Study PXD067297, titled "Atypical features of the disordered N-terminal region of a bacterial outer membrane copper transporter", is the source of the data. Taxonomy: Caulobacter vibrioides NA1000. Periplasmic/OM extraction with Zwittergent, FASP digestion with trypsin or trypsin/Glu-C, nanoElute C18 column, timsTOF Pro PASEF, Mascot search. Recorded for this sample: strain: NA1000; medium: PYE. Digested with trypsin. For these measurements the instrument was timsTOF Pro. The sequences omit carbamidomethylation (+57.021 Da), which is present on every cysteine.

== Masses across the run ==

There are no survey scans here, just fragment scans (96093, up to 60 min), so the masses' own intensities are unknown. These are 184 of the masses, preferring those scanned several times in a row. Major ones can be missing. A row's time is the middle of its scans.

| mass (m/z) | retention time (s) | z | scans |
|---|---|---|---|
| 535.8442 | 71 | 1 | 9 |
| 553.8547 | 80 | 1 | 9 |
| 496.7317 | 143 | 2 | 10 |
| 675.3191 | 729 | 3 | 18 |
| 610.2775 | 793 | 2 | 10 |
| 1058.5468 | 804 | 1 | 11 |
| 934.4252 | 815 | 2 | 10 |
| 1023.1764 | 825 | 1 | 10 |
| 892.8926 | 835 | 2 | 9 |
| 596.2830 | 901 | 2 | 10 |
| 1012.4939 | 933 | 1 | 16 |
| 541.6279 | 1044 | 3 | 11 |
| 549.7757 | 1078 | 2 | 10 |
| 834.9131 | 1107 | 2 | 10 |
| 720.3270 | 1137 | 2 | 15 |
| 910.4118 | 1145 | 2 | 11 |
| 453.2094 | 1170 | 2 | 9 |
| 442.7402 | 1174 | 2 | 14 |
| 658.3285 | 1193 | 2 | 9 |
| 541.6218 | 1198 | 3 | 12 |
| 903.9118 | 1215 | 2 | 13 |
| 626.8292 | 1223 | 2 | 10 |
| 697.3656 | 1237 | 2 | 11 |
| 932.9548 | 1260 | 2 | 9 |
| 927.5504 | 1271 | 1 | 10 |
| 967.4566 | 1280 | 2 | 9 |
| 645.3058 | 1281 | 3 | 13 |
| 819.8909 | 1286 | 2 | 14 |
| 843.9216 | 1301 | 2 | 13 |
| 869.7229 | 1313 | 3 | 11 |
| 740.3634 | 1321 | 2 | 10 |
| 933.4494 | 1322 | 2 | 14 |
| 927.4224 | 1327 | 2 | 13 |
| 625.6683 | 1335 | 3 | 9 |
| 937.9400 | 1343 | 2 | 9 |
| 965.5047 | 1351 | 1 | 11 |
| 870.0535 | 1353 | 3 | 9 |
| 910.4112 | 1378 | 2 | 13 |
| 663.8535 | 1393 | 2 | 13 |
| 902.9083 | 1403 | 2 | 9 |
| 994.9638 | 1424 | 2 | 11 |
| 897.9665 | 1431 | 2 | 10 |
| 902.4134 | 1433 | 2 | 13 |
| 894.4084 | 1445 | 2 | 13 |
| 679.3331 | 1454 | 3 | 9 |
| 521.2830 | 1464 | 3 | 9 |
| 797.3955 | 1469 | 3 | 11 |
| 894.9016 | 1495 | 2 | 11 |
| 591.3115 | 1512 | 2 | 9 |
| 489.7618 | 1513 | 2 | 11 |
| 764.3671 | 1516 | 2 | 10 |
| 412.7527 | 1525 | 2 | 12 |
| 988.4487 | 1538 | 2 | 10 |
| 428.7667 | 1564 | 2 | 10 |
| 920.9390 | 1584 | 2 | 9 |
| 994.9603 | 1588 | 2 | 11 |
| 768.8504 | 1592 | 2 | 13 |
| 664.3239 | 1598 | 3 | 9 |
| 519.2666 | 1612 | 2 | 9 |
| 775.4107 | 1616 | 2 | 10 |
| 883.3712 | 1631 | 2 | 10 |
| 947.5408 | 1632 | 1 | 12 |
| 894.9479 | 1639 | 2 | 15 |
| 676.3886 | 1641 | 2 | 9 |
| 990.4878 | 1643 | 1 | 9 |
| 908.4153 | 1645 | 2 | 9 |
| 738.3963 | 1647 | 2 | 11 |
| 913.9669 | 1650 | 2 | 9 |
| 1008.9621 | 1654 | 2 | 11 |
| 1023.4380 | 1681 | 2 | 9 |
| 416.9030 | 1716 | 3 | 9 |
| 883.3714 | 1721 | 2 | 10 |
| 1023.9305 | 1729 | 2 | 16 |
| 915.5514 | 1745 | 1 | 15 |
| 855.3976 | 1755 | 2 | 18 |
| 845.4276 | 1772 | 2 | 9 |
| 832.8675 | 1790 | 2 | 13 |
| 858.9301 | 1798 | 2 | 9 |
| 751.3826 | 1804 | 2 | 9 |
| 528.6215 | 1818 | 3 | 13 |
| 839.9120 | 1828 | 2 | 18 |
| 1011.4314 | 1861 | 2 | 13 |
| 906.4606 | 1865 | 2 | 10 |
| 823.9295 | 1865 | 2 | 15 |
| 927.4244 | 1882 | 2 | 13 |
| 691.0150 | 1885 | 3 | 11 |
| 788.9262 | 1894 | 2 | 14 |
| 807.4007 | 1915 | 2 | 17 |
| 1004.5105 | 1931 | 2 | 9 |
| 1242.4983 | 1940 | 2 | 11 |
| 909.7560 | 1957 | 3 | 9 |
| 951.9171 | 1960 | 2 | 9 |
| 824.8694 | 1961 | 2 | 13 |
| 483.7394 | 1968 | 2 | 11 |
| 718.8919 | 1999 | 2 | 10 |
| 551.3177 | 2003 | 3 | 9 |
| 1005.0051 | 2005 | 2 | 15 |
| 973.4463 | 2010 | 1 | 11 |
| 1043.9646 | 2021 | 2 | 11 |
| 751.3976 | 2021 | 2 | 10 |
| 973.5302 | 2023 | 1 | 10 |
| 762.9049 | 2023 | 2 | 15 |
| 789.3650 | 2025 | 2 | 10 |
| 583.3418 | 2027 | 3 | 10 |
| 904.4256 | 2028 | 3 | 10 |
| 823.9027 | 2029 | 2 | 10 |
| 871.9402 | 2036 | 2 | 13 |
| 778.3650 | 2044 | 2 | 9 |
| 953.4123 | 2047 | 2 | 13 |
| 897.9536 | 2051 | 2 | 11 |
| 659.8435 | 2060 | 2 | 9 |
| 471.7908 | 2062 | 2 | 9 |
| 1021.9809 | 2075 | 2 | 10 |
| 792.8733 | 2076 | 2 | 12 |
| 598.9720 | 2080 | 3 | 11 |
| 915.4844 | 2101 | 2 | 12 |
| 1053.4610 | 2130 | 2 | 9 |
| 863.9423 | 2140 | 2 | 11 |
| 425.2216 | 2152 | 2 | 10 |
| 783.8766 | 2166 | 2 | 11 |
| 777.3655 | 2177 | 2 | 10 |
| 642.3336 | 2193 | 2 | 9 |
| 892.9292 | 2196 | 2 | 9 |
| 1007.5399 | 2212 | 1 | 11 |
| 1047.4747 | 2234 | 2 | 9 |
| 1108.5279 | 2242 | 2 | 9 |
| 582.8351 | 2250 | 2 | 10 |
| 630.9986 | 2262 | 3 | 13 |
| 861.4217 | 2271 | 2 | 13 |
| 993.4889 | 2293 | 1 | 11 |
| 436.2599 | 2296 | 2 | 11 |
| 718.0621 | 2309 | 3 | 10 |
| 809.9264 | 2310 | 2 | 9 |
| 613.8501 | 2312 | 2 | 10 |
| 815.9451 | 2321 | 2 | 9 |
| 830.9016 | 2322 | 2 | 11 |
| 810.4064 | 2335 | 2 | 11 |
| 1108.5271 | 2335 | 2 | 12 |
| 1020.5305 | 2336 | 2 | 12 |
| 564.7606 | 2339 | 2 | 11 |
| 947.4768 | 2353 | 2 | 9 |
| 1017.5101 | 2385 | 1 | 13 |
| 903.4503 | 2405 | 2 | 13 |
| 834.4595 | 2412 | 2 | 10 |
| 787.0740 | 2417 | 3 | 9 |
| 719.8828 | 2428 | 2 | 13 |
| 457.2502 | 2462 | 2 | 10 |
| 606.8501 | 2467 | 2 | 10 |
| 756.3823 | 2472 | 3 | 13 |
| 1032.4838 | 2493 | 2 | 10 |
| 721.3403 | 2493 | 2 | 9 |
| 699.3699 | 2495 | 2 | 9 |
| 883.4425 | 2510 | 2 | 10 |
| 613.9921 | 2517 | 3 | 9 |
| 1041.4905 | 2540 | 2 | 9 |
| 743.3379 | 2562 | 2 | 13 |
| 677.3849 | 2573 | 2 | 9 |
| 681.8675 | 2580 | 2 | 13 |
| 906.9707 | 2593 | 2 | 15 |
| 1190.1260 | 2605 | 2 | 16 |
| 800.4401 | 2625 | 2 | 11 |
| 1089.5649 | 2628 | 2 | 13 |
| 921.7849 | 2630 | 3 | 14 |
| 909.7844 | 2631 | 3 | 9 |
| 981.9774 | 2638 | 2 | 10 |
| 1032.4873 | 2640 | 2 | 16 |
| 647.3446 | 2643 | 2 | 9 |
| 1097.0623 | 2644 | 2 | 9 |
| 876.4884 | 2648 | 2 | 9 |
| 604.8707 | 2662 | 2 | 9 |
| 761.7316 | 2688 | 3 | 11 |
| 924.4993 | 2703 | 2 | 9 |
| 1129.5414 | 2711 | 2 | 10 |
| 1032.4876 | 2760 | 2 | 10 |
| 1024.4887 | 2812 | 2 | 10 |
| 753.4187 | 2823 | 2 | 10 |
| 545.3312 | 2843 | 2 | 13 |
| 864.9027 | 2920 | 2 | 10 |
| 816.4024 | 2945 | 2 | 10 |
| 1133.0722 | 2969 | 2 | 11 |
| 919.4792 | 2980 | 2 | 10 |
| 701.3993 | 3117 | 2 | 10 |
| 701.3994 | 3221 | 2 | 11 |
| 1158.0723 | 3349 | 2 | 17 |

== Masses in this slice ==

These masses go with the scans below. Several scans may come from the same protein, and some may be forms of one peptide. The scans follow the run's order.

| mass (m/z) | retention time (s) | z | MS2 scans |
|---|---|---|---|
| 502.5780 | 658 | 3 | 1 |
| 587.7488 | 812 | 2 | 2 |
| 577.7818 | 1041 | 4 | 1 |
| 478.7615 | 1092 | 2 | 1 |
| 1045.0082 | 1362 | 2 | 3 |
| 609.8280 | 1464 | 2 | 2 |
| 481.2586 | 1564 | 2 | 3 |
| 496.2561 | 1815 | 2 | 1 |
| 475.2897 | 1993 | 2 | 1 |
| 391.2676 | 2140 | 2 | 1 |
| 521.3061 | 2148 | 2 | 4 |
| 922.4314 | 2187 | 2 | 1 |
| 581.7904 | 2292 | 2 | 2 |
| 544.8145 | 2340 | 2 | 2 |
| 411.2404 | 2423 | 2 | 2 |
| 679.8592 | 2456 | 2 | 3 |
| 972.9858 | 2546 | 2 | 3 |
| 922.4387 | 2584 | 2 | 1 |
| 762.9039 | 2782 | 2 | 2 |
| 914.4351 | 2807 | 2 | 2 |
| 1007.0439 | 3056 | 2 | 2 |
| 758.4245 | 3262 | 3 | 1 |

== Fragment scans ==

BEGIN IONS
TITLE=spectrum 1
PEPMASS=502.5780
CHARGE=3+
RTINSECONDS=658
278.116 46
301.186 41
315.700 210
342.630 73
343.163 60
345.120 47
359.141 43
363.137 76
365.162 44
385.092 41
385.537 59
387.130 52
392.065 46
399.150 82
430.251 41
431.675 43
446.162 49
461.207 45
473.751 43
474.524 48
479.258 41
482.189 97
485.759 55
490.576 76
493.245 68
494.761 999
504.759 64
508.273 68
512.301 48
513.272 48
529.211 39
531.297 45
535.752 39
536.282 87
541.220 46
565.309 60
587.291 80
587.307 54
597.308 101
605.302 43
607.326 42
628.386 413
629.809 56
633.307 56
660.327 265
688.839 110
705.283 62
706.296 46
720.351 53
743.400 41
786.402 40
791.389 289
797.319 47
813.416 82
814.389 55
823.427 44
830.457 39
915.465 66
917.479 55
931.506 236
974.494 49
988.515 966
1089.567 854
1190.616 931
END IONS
Marked peaks: 494.76 is y9 2+, 988.52 is y9, 1190.62 is y11, 1089.57 is y10, 628.39 is y5, 660.33 is y12 2+, 931.51 is y8, 688.84 is y13 2+, 536.28 is y10-H2O 2+, 399.15 is b4-H2O, 813.42 is y7-NH3, 587.29 is y11-NH3 2+, 485.76 is y9-H2O 2+, 512.30 is y4-NH3, 830.46 is y7
Rank 1: EGETTGTSDVRPTR
Match probability: 99%
Source protein: tRNA pseudouridine synthase B (truB, P58063)

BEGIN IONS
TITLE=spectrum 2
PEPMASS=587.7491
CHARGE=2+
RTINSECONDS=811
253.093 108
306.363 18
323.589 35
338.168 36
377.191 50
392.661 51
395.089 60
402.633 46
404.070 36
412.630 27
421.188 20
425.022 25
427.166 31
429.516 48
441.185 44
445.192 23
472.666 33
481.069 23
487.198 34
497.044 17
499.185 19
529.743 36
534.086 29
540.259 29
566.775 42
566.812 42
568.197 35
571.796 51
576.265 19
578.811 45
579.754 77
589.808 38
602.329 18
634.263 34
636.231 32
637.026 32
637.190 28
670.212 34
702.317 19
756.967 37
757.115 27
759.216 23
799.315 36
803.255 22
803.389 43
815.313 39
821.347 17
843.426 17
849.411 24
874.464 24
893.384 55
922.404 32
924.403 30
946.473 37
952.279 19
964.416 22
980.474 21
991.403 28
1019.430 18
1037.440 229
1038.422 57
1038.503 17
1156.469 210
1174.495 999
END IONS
Marked peaks: 1174.50 is p, 1037.44 is y8, 253.09 is b2, 799.32 is b6, 636.23 is b5, 922.40 is y7, 702.32 is y5, 1019.43 is y8-H2O
Rank 1: HN[Deamidated]GYYYNSR
Match probability: 70%
Source protein: Uncharacterized protein (CCNA_02517, A0A0H3CAV6), if the peptide is right

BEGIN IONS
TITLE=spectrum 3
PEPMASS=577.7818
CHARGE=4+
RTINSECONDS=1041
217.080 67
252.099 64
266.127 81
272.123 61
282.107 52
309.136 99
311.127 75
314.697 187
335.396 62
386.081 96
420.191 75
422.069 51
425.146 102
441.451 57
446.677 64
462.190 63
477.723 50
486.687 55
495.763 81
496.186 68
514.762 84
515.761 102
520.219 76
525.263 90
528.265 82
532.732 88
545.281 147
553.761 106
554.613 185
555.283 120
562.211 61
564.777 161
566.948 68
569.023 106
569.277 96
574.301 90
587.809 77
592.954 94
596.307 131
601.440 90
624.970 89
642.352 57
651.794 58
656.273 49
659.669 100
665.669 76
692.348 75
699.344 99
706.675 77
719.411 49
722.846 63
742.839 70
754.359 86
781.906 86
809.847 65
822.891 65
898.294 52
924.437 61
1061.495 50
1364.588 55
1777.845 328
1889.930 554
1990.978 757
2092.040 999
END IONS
Marked peaks: 2092.04 is y19, 1990.98 is y18, 1889.93 is y17, 314.70 is y5 2+, 554.61 is y15 3+, 545.28 is y10 2+, 592.95 is y16 3+, 217.08 is b2, 822.89 is y15-NH3 2+, 651.79 is b12-H2O 2+
Rank 1: DTTTLDREGETTGTSDVRPTR
Match probability: 90%
Source protein: tRNA pseudouridine synthase B (truB, P58063)

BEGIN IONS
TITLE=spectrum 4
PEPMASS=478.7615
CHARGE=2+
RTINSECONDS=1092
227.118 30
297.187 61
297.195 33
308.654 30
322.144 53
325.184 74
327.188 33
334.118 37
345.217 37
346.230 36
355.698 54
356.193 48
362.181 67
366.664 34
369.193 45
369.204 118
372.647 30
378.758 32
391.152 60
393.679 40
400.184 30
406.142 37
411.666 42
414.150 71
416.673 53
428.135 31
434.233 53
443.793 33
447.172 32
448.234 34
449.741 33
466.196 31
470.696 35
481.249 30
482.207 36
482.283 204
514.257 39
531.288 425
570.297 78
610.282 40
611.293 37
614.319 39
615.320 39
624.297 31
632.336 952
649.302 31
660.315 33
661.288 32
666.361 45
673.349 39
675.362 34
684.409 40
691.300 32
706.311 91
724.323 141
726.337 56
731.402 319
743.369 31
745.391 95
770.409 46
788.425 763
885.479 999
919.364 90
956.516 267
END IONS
Marked peaks: 885.48 is y9, 632.34 is y6, 788.43 is y8, 531.29 is y5, 731.40 is y7, 956.52 is p, 325.18 is b4, 434.23 is y9-H2O 2+, 770.41 is y8-H2O, 614.32 is y6-H2O, 514.26 is y5-NH3
Rank 1: APGVTGEGLR
Match probability: 99%
Source protein: ARO8 family aminotransferase/HTH DNA-binding protein (CCNA_03215, A0A0H3CE95)

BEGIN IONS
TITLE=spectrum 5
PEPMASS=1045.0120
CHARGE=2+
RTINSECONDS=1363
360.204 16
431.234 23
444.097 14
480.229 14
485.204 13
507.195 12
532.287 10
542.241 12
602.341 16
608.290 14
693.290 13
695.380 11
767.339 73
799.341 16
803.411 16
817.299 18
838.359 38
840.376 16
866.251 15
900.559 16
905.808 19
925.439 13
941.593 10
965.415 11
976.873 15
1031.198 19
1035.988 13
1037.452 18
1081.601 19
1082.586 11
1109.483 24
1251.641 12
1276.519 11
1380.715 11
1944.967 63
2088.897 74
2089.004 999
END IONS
Marked peaks: no assignments
Rank 1: no reliable match

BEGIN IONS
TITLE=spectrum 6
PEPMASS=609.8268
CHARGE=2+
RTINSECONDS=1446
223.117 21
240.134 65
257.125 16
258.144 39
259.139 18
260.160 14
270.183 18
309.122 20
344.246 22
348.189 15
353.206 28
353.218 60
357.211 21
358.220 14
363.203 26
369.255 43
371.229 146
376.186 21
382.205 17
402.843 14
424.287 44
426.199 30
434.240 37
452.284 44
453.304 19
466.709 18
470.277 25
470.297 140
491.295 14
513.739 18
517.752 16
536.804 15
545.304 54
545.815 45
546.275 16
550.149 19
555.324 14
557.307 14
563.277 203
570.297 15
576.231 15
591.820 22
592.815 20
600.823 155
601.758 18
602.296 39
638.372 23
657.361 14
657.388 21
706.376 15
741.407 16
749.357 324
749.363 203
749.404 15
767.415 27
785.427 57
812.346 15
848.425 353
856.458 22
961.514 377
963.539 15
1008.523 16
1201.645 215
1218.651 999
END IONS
Marked peaks: 1218.65 is p, 961.51 is y8, 848.43 is y7, 749.36 is y6, 563.28 is y5, 600.82 is p-H2O 2+, 371.23 is b3, 470.30 is b4, 240.13 is b2-H2O, 353.22 is b3-H2O, 785.43 is b6, 545.30 is y9 2+, 452.28 is b4-H2O, 258.14 is b2, 434.24 is y4, 767.42 is b6-H2O, 363.20 is y3, 638.37 is b5-H2O, 856.46 is b7, 259.14 is y2-NH3
Rank 1: EKLVWEASTR
Match probability: 99%
Source protein: Ribose-5-phosphate isomerase A (rpiA, B8GYT0)

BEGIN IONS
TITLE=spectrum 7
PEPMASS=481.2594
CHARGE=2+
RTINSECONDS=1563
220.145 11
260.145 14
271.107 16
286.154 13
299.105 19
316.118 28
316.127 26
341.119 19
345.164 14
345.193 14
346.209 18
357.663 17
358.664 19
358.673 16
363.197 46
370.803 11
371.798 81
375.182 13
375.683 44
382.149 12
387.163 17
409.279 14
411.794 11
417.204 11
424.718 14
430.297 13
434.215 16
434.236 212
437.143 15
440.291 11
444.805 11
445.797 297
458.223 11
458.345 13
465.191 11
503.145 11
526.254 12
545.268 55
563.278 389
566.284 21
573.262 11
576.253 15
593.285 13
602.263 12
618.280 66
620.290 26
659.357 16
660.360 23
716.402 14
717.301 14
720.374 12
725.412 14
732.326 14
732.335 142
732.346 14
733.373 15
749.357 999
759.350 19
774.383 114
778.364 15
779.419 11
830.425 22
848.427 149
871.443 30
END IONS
Relative to scan 6, this peptide measures about 257.13 Da lighter. The peaks in common include that scan's y3, y4, y5, y6 and y7.
Marked peaks: 749.36 is y6, 563.28 is y5, 434.24 is y4, 848.43 is y7, 732.34 is y6-NH3, 545.27 is y5-H2O, 363.20 is y3, 316.13 is int(WE), 387.16 is int(WEA), 424.72 is y7 2+, 286.15 is int(VW), 375.18 is y6 2+
Rank 1: LVWEASTR
Match probability: 99%
Source protein: Ribose-5-phosphate isomerase A (rpiA, B8GYT0)

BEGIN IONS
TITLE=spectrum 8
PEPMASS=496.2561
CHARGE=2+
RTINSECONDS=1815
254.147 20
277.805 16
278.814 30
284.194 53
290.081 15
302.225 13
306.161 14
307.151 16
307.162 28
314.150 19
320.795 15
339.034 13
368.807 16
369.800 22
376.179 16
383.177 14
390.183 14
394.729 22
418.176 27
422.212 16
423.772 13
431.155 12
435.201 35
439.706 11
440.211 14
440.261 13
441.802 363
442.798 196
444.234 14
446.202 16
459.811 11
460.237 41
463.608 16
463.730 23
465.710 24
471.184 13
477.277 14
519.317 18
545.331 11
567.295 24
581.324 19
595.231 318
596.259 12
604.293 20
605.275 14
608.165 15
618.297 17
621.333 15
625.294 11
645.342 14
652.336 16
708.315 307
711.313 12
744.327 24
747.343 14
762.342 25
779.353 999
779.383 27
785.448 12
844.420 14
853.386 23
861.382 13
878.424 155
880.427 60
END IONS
Marked peaks: 779.35 is y6, 595.23 is y4, 708.32 is y5, 878.42 is y7, 284.19 is b3, 435.20 is y3, 418.18 is y3-NH3, 762.34 is y6-NH3, 290.08 is int(CE), 306.16 is y2, 390.18 is y6 2+, 861.38 is y7-NH3, 439.71 is y7 2+
Rank 1: LVALCEMR
Match probability: 99%
Source protein: tRNA pseudouridine synthase B (truB, P58063)

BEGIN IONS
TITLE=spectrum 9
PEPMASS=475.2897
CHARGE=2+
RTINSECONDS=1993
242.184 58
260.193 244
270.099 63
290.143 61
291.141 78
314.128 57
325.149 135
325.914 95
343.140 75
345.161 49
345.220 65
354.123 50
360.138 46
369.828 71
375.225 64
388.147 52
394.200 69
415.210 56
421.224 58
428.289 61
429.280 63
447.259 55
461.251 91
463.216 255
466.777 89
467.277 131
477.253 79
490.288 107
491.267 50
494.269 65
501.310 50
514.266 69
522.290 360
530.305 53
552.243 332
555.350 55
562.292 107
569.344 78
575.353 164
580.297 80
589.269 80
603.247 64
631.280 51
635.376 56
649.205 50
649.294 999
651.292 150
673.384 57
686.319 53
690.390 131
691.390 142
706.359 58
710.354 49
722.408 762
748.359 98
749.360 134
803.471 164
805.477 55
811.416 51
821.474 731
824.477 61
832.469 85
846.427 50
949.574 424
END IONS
Marked peaks: 722.41 is y6, 821.47 is y7, 949.57 is p, 522.29 is y4, 463.22 is int(SIFD), 260.19 is y2, 575.35 is b5, 803.47 is b7, 690.39 is b6, 466.78 is p-NH3 2+, 375.23 is y3, 428.29 is b4, 242.18 is y2-H2O, 635.38 is y5, 447.26 is int(VSIF)
Rank 1: KVSIFDLK
Match probability: 99%
Source protein: tRNA pseudouridine synthase B (truB, P58063)

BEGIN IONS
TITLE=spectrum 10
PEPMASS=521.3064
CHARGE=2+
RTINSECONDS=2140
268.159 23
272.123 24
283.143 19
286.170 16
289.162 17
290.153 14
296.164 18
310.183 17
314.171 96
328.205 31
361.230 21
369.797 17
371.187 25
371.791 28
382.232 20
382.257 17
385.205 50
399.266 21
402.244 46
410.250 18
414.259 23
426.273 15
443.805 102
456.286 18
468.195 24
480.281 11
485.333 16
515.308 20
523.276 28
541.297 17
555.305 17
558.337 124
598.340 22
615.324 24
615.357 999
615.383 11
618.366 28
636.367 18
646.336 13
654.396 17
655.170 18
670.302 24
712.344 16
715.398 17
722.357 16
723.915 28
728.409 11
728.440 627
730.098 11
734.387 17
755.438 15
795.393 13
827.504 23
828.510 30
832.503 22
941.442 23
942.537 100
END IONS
Marked peaks: 615.36 is y6, 728.44 is y7, 558.34 is y5, 942.54 is y9, 314.17 is b3, 385.21 is int(DVIG), 402.24 is y3, 827.50 is y8, 414.26 is y8 2+, 296.16 is b3-H2O, 289.16 is y2, 541.30 is b6
Rank 1: VDVIGGVLNR
Match probability: 99%
Source protein: CopY/TcrY-family transcriptional regulator (CCNA_03252, A0A0H3CCU4)

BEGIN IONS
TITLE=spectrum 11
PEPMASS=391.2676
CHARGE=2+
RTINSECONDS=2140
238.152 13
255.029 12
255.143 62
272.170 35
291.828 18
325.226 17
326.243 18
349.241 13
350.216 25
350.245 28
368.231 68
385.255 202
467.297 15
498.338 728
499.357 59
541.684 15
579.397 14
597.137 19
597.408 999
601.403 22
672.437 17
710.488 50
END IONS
Marked peaks: 597.41 is y5, 498.34 is y4, 385.26 is y3, 368.23 is y3-NH3, 255.14 is y2-NH3, 710.49 is y6, 272.17 is y2, 326.24 is int(IVL)
Rank 1: AIVLLPR
Match probability: 99%
Source protein: tRNA pseudouridine synthase B (truB, P58063)

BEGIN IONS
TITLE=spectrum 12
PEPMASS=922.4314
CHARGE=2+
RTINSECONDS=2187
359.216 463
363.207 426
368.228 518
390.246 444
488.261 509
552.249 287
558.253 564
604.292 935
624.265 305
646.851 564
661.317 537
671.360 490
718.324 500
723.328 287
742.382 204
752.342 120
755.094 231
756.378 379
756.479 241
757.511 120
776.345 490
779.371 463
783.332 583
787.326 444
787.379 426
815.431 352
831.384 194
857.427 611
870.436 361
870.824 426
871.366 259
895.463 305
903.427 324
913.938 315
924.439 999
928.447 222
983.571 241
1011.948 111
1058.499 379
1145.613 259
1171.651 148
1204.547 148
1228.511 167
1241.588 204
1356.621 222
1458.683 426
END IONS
Marked peaks: 488.26 is b5, 787.33 is y7, 624.27 is y6, 1356.62 is y13, 1241.59 is y12
Rank 1: GMVVTDGGNLIYDM[Oxidation]ASGK
Match probability: 60%
Source protein: Ribose-5-phosphate isomerase A (rpiA, B8GYT0), if the peptide is right

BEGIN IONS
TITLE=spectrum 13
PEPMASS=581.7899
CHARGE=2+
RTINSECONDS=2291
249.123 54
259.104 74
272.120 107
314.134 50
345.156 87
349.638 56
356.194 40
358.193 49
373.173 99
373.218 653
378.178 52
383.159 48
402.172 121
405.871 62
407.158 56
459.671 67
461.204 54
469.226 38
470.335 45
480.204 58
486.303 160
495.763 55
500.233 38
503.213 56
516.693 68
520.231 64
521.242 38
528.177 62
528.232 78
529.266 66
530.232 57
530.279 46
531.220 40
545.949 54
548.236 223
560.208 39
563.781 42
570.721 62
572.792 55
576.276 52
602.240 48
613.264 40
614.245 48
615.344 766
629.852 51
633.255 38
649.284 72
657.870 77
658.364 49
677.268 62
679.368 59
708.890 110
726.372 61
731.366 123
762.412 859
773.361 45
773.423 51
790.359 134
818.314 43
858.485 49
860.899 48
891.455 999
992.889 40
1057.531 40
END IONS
Marked peaks: 891.46 is y7, 762.41 is y6, 615.34 is y5, 373.22 is y3, 548.24 is b5, 486.30 is y4, 790.36 is b7, 272.12 is b3, 649.28 is a6, 677.27 is b6, 495.76 is y8 2+, 383.16 is b4-H2O, 356.19 is y3-NH3
Rank 1: DGVEFELPTR
Match probability: 99%
Source protein: tRNA pseudouridine synthase B (truB, P58063)

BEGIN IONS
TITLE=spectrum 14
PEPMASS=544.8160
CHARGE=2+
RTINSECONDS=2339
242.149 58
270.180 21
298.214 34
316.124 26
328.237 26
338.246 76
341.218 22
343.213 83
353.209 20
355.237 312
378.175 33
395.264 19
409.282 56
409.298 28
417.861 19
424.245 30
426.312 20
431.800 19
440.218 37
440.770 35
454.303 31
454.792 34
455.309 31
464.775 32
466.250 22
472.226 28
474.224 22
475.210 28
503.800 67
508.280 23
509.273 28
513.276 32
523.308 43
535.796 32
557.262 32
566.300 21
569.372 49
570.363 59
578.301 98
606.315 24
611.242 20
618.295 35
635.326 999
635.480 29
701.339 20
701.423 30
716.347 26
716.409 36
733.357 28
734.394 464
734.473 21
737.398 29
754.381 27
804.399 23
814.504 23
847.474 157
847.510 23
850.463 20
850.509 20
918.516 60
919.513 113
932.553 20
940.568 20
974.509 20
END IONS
Marked peaks: 635.33 is y6, 734.39 is y7, 355.24 is b4, 847.47 is y8, 578.30 is y5, 918.52 is y9, 242.15 is b3, 618.30 is y6-NH3, 298.21 is int(LAL), 454.30 is b5, 424.25 is y8 2+, 341.22 is int(ALVG), 270.18 is int(LVG)
Rank 1: GLALVGANAFR
Match probability: 99%
Source protein: ARO8 family aminotransferase/HTH DNA-binding protein (CCNA_03215, A0A0H3CE95)

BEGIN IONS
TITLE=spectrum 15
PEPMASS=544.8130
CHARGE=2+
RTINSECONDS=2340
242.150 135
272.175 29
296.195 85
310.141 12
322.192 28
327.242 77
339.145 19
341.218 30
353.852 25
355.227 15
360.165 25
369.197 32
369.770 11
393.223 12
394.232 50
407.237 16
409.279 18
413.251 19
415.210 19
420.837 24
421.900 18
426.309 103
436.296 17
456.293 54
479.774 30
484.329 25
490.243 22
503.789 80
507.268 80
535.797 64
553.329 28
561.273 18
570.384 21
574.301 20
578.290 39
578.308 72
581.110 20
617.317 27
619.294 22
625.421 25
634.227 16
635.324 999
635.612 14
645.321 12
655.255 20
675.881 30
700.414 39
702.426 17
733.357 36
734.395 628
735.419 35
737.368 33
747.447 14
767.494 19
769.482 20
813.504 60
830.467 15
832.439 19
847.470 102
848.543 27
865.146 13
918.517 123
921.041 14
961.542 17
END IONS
The same precursor as scan 14 and at about the same time. Shared peaks include that scan's b3, y5, y6, y7, y8 and y9.
Marked peaks: 635.32 is y6, 734.40 is y7, 242.15 is b3, 918.52 is y9, 847.47 is y8, 507.27 is y4, 578.31 is y5, 341.22 is int(ALVG), 322.19 is y2, 490.24 is y4-NH3, 561.27 is y5-NH3, 436.30 is b5-H2O, 830.47 is y8-NH3, 393.22 is y3
Rank 1: GLALVGANAFR
Match probability: 99%
Source protein: ARO8 family aminotransferase/HTH DNA-binding protein (CCNA_03215, A0A0H3CE95)

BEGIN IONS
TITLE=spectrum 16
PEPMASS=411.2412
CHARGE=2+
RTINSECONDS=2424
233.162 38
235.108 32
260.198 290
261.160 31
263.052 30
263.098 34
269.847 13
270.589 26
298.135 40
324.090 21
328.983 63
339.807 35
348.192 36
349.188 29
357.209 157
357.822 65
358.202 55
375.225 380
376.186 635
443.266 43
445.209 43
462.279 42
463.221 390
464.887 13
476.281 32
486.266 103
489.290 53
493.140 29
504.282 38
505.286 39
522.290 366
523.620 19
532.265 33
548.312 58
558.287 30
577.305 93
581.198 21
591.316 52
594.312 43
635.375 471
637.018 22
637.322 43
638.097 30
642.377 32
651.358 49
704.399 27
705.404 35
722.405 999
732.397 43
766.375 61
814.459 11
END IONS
Compared with scan 9, the neutral mass is about 128.10 Da lighter. Shared peaks include scan 9's y2, y3, y4, y5 and y6.
Marked peaks: 722.41 is y6, 376.19 is int(IFD), 635.38 is y5, 463.22 is int(SIFD), 375.23 is y3, 522.29 is y4, 260.20 is y2, 357.21 is y3-H2O, 358.20 is y3-NH3, 233.16 is int(IF-CO), 504.28 is y4-H2O, 348.19 is int(SIF), 261.16 is int(IF), 704.40 is y6-H2O
Rank 1: VSIFDLK
Match probability: 99%
Source protein: tRNA pseudouridine synthase B (truB, P58063)

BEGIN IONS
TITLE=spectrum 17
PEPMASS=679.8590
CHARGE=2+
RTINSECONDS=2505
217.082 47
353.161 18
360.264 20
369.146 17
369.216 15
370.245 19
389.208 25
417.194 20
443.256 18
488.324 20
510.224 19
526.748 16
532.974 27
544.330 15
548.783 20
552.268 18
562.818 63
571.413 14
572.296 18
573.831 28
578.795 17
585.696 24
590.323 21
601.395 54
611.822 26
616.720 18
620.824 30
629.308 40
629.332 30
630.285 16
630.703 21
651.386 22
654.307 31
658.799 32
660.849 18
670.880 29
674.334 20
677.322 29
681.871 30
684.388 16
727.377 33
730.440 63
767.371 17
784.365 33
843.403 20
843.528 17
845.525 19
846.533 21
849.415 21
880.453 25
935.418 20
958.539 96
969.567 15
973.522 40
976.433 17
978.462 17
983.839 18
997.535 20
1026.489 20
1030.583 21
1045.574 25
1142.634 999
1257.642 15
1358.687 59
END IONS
Marked peaks: 1142.63 is y10, 958.54 is y8, 562.82 is y10-H2O 2+, 730.44 is y6, 601.40 is y5, 217.08 is b2, 629.33 is y11 2+, 620.82 is y11-NH3 2+, 1045.57 is y9, 843.53 is y7, 1257.64 is y11
Rank 1: TDPSDLELEVLK
Match probability: 99%
Source protein: CopY/TcrY-family transcriptional regulator (CCNA_03252, A0A0H3CCU4)

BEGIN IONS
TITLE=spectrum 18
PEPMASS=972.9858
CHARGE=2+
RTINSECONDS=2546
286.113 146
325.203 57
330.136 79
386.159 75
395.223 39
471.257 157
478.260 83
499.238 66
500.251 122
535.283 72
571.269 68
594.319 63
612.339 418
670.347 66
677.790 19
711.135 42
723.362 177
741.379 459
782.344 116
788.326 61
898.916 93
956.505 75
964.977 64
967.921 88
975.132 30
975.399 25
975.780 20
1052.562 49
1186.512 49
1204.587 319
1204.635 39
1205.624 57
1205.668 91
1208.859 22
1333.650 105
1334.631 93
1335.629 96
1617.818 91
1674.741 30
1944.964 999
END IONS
Marked peaks: 1944.96 is p, 741.38 is b7, 612.34 is b6, 1204.59 is y11, 723.36 is b7-H2O, 1333.65 is y12, 535.28 is y5, 594.32 is b6-H2O
Rank 1: EAQGLIEPELGWSASTTR
Match probability: 60%
Source protein: CopY/TcrY-family transcriptional regulator (CCNA_03252, A0A0H3CCU4), if the peptide is right

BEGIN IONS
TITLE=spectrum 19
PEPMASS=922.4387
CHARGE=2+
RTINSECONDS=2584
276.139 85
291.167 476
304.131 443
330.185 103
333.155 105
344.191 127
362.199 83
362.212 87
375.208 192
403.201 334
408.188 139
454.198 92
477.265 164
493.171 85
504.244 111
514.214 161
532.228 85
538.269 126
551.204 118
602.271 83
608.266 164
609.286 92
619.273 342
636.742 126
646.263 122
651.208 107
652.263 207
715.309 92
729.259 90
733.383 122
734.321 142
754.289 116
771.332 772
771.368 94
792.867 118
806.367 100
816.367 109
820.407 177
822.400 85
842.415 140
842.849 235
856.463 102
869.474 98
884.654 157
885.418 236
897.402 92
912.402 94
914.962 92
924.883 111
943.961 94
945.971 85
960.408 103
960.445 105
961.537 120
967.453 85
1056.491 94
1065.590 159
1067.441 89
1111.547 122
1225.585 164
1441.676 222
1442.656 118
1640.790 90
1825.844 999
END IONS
Marked peaks: 771.33 is y7, 291.17 is y3, 304.13 is b3, 619.27 is b6, 403.20 is b4, 885.42 is y17-NH3 2+, 1441.68 is y14, 375.21 is a4, 820.41 is y16 2+, 608.27 is y6, 1225.59 is y12, 344.19 is y4-H2O, 1111.55 is y10, 504.24 is b5, 960.45 is b10, 1056.49 is b11-NH3, 715.31 is b8-H2O, 276.14 is a3, 362.20 is y4
Rank 1: GM[Oxidation]VVTDGGNLIYDMASGK
Match probability: 90%
Source protein: Ribose-5-phosphate isomerase A (rpiA, B8GYT0)

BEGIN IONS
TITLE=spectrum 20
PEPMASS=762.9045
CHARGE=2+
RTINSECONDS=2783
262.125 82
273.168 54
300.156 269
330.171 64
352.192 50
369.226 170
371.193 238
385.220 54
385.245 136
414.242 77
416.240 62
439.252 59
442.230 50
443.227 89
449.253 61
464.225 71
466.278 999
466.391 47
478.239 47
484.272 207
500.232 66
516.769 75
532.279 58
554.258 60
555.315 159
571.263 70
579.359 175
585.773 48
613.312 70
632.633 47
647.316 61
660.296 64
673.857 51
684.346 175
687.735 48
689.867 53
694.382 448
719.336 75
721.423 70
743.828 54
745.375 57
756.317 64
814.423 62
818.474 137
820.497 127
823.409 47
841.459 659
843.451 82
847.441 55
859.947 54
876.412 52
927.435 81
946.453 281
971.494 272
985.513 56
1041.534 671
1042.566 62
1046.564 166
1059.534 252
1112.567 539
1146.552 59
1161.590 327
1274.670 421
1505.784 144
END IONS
Marked peaks: 466.28 is y4, 1041.53 is y9, 841.46 is y7, 1112.57 is y10, 694.38 is y6, 946.45 is b9, 300.16 is b3, 1059.53 is b10, 371.19 is int(ADIA), 484.27 is b5, 579.36 is y5, 684.35 is b7, 369.23 is y3, 555.32 is b6, 449.25 is y4-NH3, 352.19 is y3-NH3
Rank 1: LADIAAEFDLPPPR
Match probability: 99%
Source protein: Ribose-5-phosphate isomerase A (rpiA, B8GYT0)
Further peaks fit a co-eluting peptide: FTLDNNPFLTAAAK, 2+, precursor 761.89. Ions: 721.42 is y7, 818.47 is y8, 1046.56 is y10, 1161.59 is y11, 1274.67 is y12

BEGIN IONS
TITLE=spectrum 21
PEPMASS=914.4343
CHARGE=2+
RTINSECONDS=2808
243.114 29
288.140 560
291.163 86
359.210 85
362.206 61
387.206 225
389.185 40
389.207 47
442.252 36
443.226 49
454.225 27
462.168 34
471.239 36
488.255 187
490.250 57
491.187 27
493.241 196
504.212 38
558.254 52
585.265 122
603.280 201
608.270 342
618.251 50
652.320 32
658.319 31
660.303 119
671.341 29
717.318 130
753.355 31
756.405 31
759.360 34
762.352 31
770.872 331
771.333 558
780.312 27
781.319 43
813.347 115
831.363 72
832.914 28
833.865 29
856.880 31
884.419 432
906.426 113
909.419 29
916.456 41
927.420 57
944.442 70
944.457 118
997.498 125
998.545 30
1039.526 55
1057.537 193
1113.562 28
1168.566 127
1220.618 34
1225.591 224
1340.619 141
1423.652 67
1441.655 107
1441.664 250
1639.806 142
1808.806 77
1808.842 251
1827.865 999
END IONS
Compared with scan 19, the neutral mass is about 16.01 Da lighter. Shared peaks include scan 19's y3, y4, y6, y7, y12 and y14. Shifted by that mass: that scan's b10 to 944.46.
Marked peaks: 1827.87 is p, 288.14 is b3, 771.33 is y7, 884.42 is y8, 608.27 is y6, 770.87 is y15 2+, 1441.66 is y14, 387.21 is b4, 1225.59 is y12, 603.28 is b6, 493.24 is y5, 1057.54 is b11, 488.26 is b5, 1639.81 is y16, 1340.62 is y13, 717.32 is b8, 1168.57 is y11, 997.50 is y9, 585.27 is b6-H2O, 660.30 is b7, 944.46 is b10, 813.35 is b9-H2O, 291.16 is y3, 359.21 is a4, 831.36 is b9, 1423.65 is y14-H2O, 362.21 is y4, 927.42 is b10-NH3, 490.25 is y9-H2O 2+, 1039.53 is b11-H2O, 916.46 is a10, 1220.62 is b12, 762.35 is y15-NH3 2+
Rank 1: GMVVTDGGNLIYDMASGK
Match probability: 99%
Source protein: Ribose-5-phosphate isomerase A (rpiA, B8GYT0)

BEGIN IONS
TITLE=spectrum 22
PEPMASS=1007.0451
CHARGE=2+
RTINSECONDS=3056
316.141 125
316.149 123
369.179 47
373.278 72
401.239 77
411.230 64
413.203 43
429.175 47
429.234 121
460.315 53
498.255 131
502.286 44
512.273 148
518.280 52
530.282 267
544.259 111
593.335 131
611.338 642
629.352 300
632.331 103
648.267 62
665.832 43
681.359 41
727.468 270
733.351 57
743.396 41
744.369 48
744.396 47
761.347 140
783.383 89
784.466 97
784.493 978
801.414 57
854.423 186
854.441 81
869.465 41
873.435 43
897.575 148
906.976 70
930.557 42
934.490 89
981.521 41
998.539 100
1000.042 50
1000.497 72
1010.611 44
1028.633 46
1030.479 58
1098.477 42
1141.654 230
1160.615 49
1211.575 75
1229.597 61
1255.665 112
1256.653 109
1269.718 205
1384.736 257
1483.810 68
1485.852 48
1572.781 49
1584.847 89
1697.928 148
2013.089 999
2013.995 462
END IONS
Marked peaks: 784.49 is y8, 611.34 is b6-H2O, 629.35 is b6, 727.47 is y7, 530.28 is b5, 1384.74 is y14, 1141.65 is y11, 1269.72 is y13, 854.42 is b9-H2O, 1697.93 is y17, 512.27 is b5-H2O, 897.58 is y9, 316.15 is b3, 429.23 is b4, 998.54 is p-NH3 2+, 783.38 is b8-H2O, 1584.85 is y16, 401.24 is a4, 1211.58 is b12-H2O, 373.28 is y3, 906.98 is y18 2+, 1483.81 is y15, 411.23 is b4-H2O, 1229.60 is b12, 801.41 is b8, 460.32 is y4, 744.37 is b7, 502.29 is a5, 1098.48 is b11-H2O
Rank 1: TVDLTVDGADEIGPGLSLIK
Match probability: 99%
Source protein: Ribose-5-phosphate isomerase A (rpiA, B8GYT0)

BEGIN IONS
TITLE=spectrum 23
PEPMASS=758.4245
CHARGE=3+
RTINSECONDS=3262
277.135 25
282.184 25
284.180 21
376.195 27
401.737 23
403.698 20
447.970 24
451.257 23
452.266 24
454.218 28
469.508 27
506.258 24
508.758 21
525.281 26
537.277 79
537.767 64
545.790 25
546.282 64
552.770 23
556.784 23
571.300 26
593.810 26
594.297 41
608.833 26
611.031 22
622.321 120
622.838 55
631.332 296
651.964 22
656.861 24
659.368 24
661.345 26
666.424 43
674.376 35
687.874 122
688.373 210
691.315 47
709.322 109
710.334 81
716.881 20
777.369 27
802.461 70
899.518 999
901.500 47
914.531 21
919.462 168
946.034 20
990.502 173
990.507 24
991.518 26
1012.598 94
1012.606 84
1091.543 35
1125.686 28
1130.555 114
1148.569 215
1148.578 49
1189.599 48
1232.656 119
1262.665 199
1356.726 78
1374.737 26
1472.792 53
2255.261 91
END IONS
Marked peaks: 899.52 is y9, 631.33 is b14 2+, 1148.57 is b13, 990.50 is b11, 919.46 is b10, 687.87 is b15 2+, 622.32 is b14-H2O 2+, 1130.56 is b13-H2O, 709.32 is b8, 1012.61 is y10, 537.28 is b12-H2O 2+, 1356.73 is b15-H2O, 802.46 is y8, 546.28 is b12 2+, 691.32 is b8-H2O, 594.30 is b7, 1091.54 is b12, 1125.69 is y11, 1374.74 is b15, 401.74 is y8 2+, 403.70 is b9 2+
Rank 1: GGHAGTLDPLATGILPIALGEATK
Match probability: 90%
Source protein: tRNA pseudouridine synthase B (truB, P58063)

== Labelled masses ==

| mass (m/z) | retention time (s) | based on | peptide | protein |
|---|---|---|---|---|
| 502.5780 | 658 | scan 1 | EGETTGTSDVRPTR | truB |
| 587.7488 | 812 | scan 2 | HN[Deamidated]GYYYNSR (uncertain) | Uncharacterized protein (A0A0H3CAV6), if the peptide is right |
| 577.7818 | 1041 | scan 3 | DTTTLDREGETTGTSDVRPTR | truB |
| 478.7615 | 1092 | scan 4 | APGVTGEGLR | ARO8 family aminotransferase/HTH DNA-binding protein (A0A0H3CE95) |
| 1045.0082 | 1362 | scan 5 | not assigned | - |
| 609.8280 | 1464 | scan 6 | EKLVWEASTR | rpiA |
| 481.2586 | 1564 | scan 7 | LVWEASTR | rpiA |
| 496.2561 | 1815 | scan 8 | LVALCEMR | truB |
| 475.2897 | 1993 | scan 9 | KVSIFDLK | truB |
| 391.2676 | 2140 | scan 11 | AIVLLPR | truB |
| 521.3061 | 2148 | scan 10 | VDVIGGVLNR | CopY/TcrY-family transcriptional regulator (A0A0H3CCU4) |
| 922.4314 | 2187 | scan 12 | GMVVTDGGNLIYDM[Oxidation]ASGK (uncertain) | rpiA, if the peptide is right |
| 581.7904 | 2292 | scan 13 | DGVEFELPTR | truB |
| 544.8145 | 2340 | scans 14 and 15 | GLALVGANAFR | ARO8 family aminotransferase/HTH DNA-binding protein (A0A0H3CE95) |
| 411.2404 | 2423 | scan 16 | VSIFDLK | truB |
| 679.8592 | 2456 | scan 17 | TDPSDLELEVLK | CopY/TcrY-family transcriptional regulator (A0A0H3CCU4) |
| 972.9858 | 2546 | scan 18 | EAQGLIEPELGWSASTTR (uncertain) | CopY/TcrY-family transcriptional regulator (A0A0H3CCU4), if the peptide is right |
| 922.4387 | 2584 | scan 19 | GM[Oxidation]VVTDGGNLIYDMASGK | rpiA |
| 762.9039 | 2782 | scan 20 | LADIAAEFDLPPPR | rpiA |
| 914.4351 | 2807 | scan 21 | GMVVTDGGNLIYDMASGK | rpiA |
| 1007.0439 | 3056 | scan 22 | TVDLTVDGADEIGPGLSLIK | rpiA |
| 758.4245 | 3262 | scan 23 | GGHAGTLDPLATGILPIALGEATK | truB |

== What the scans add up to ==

- Scans 1, 3, 8, 9, 11, 13, 16 and 23: 8 peptides of tRNA pseudouridine synthase B (truB, P58063). These scans cover residues 40-63, 84-104, 141-158, 260-266 and 290-297 of its 310 residues.
- Scans 4, 14 and 15: 2 peptides of ARO8 family aminotransferase/HTH DNA-binding protein (CCNA_03215, A0A0H3CE95). These scans cover residues 426-446 of its 471 residues.
- Scans 6, 7, 19, 20, 21 and 22: 5 peptides of Ribose-5-phosphate isomerase A (rpiA, B8GYT0). These scans cover residues 75-94, 103-112, 147-160 and 167-184 of its 227 residues. Scan 12 may belong here too.
- Scans 10 and 17: 2 peptides of CopY/TcrY-family transcriptional regulator (CCNA_03252, A0A0H3CCU4). These scans cover residues 2-13 and 72-81 of its 126 residues. Scan 18 may belong here too.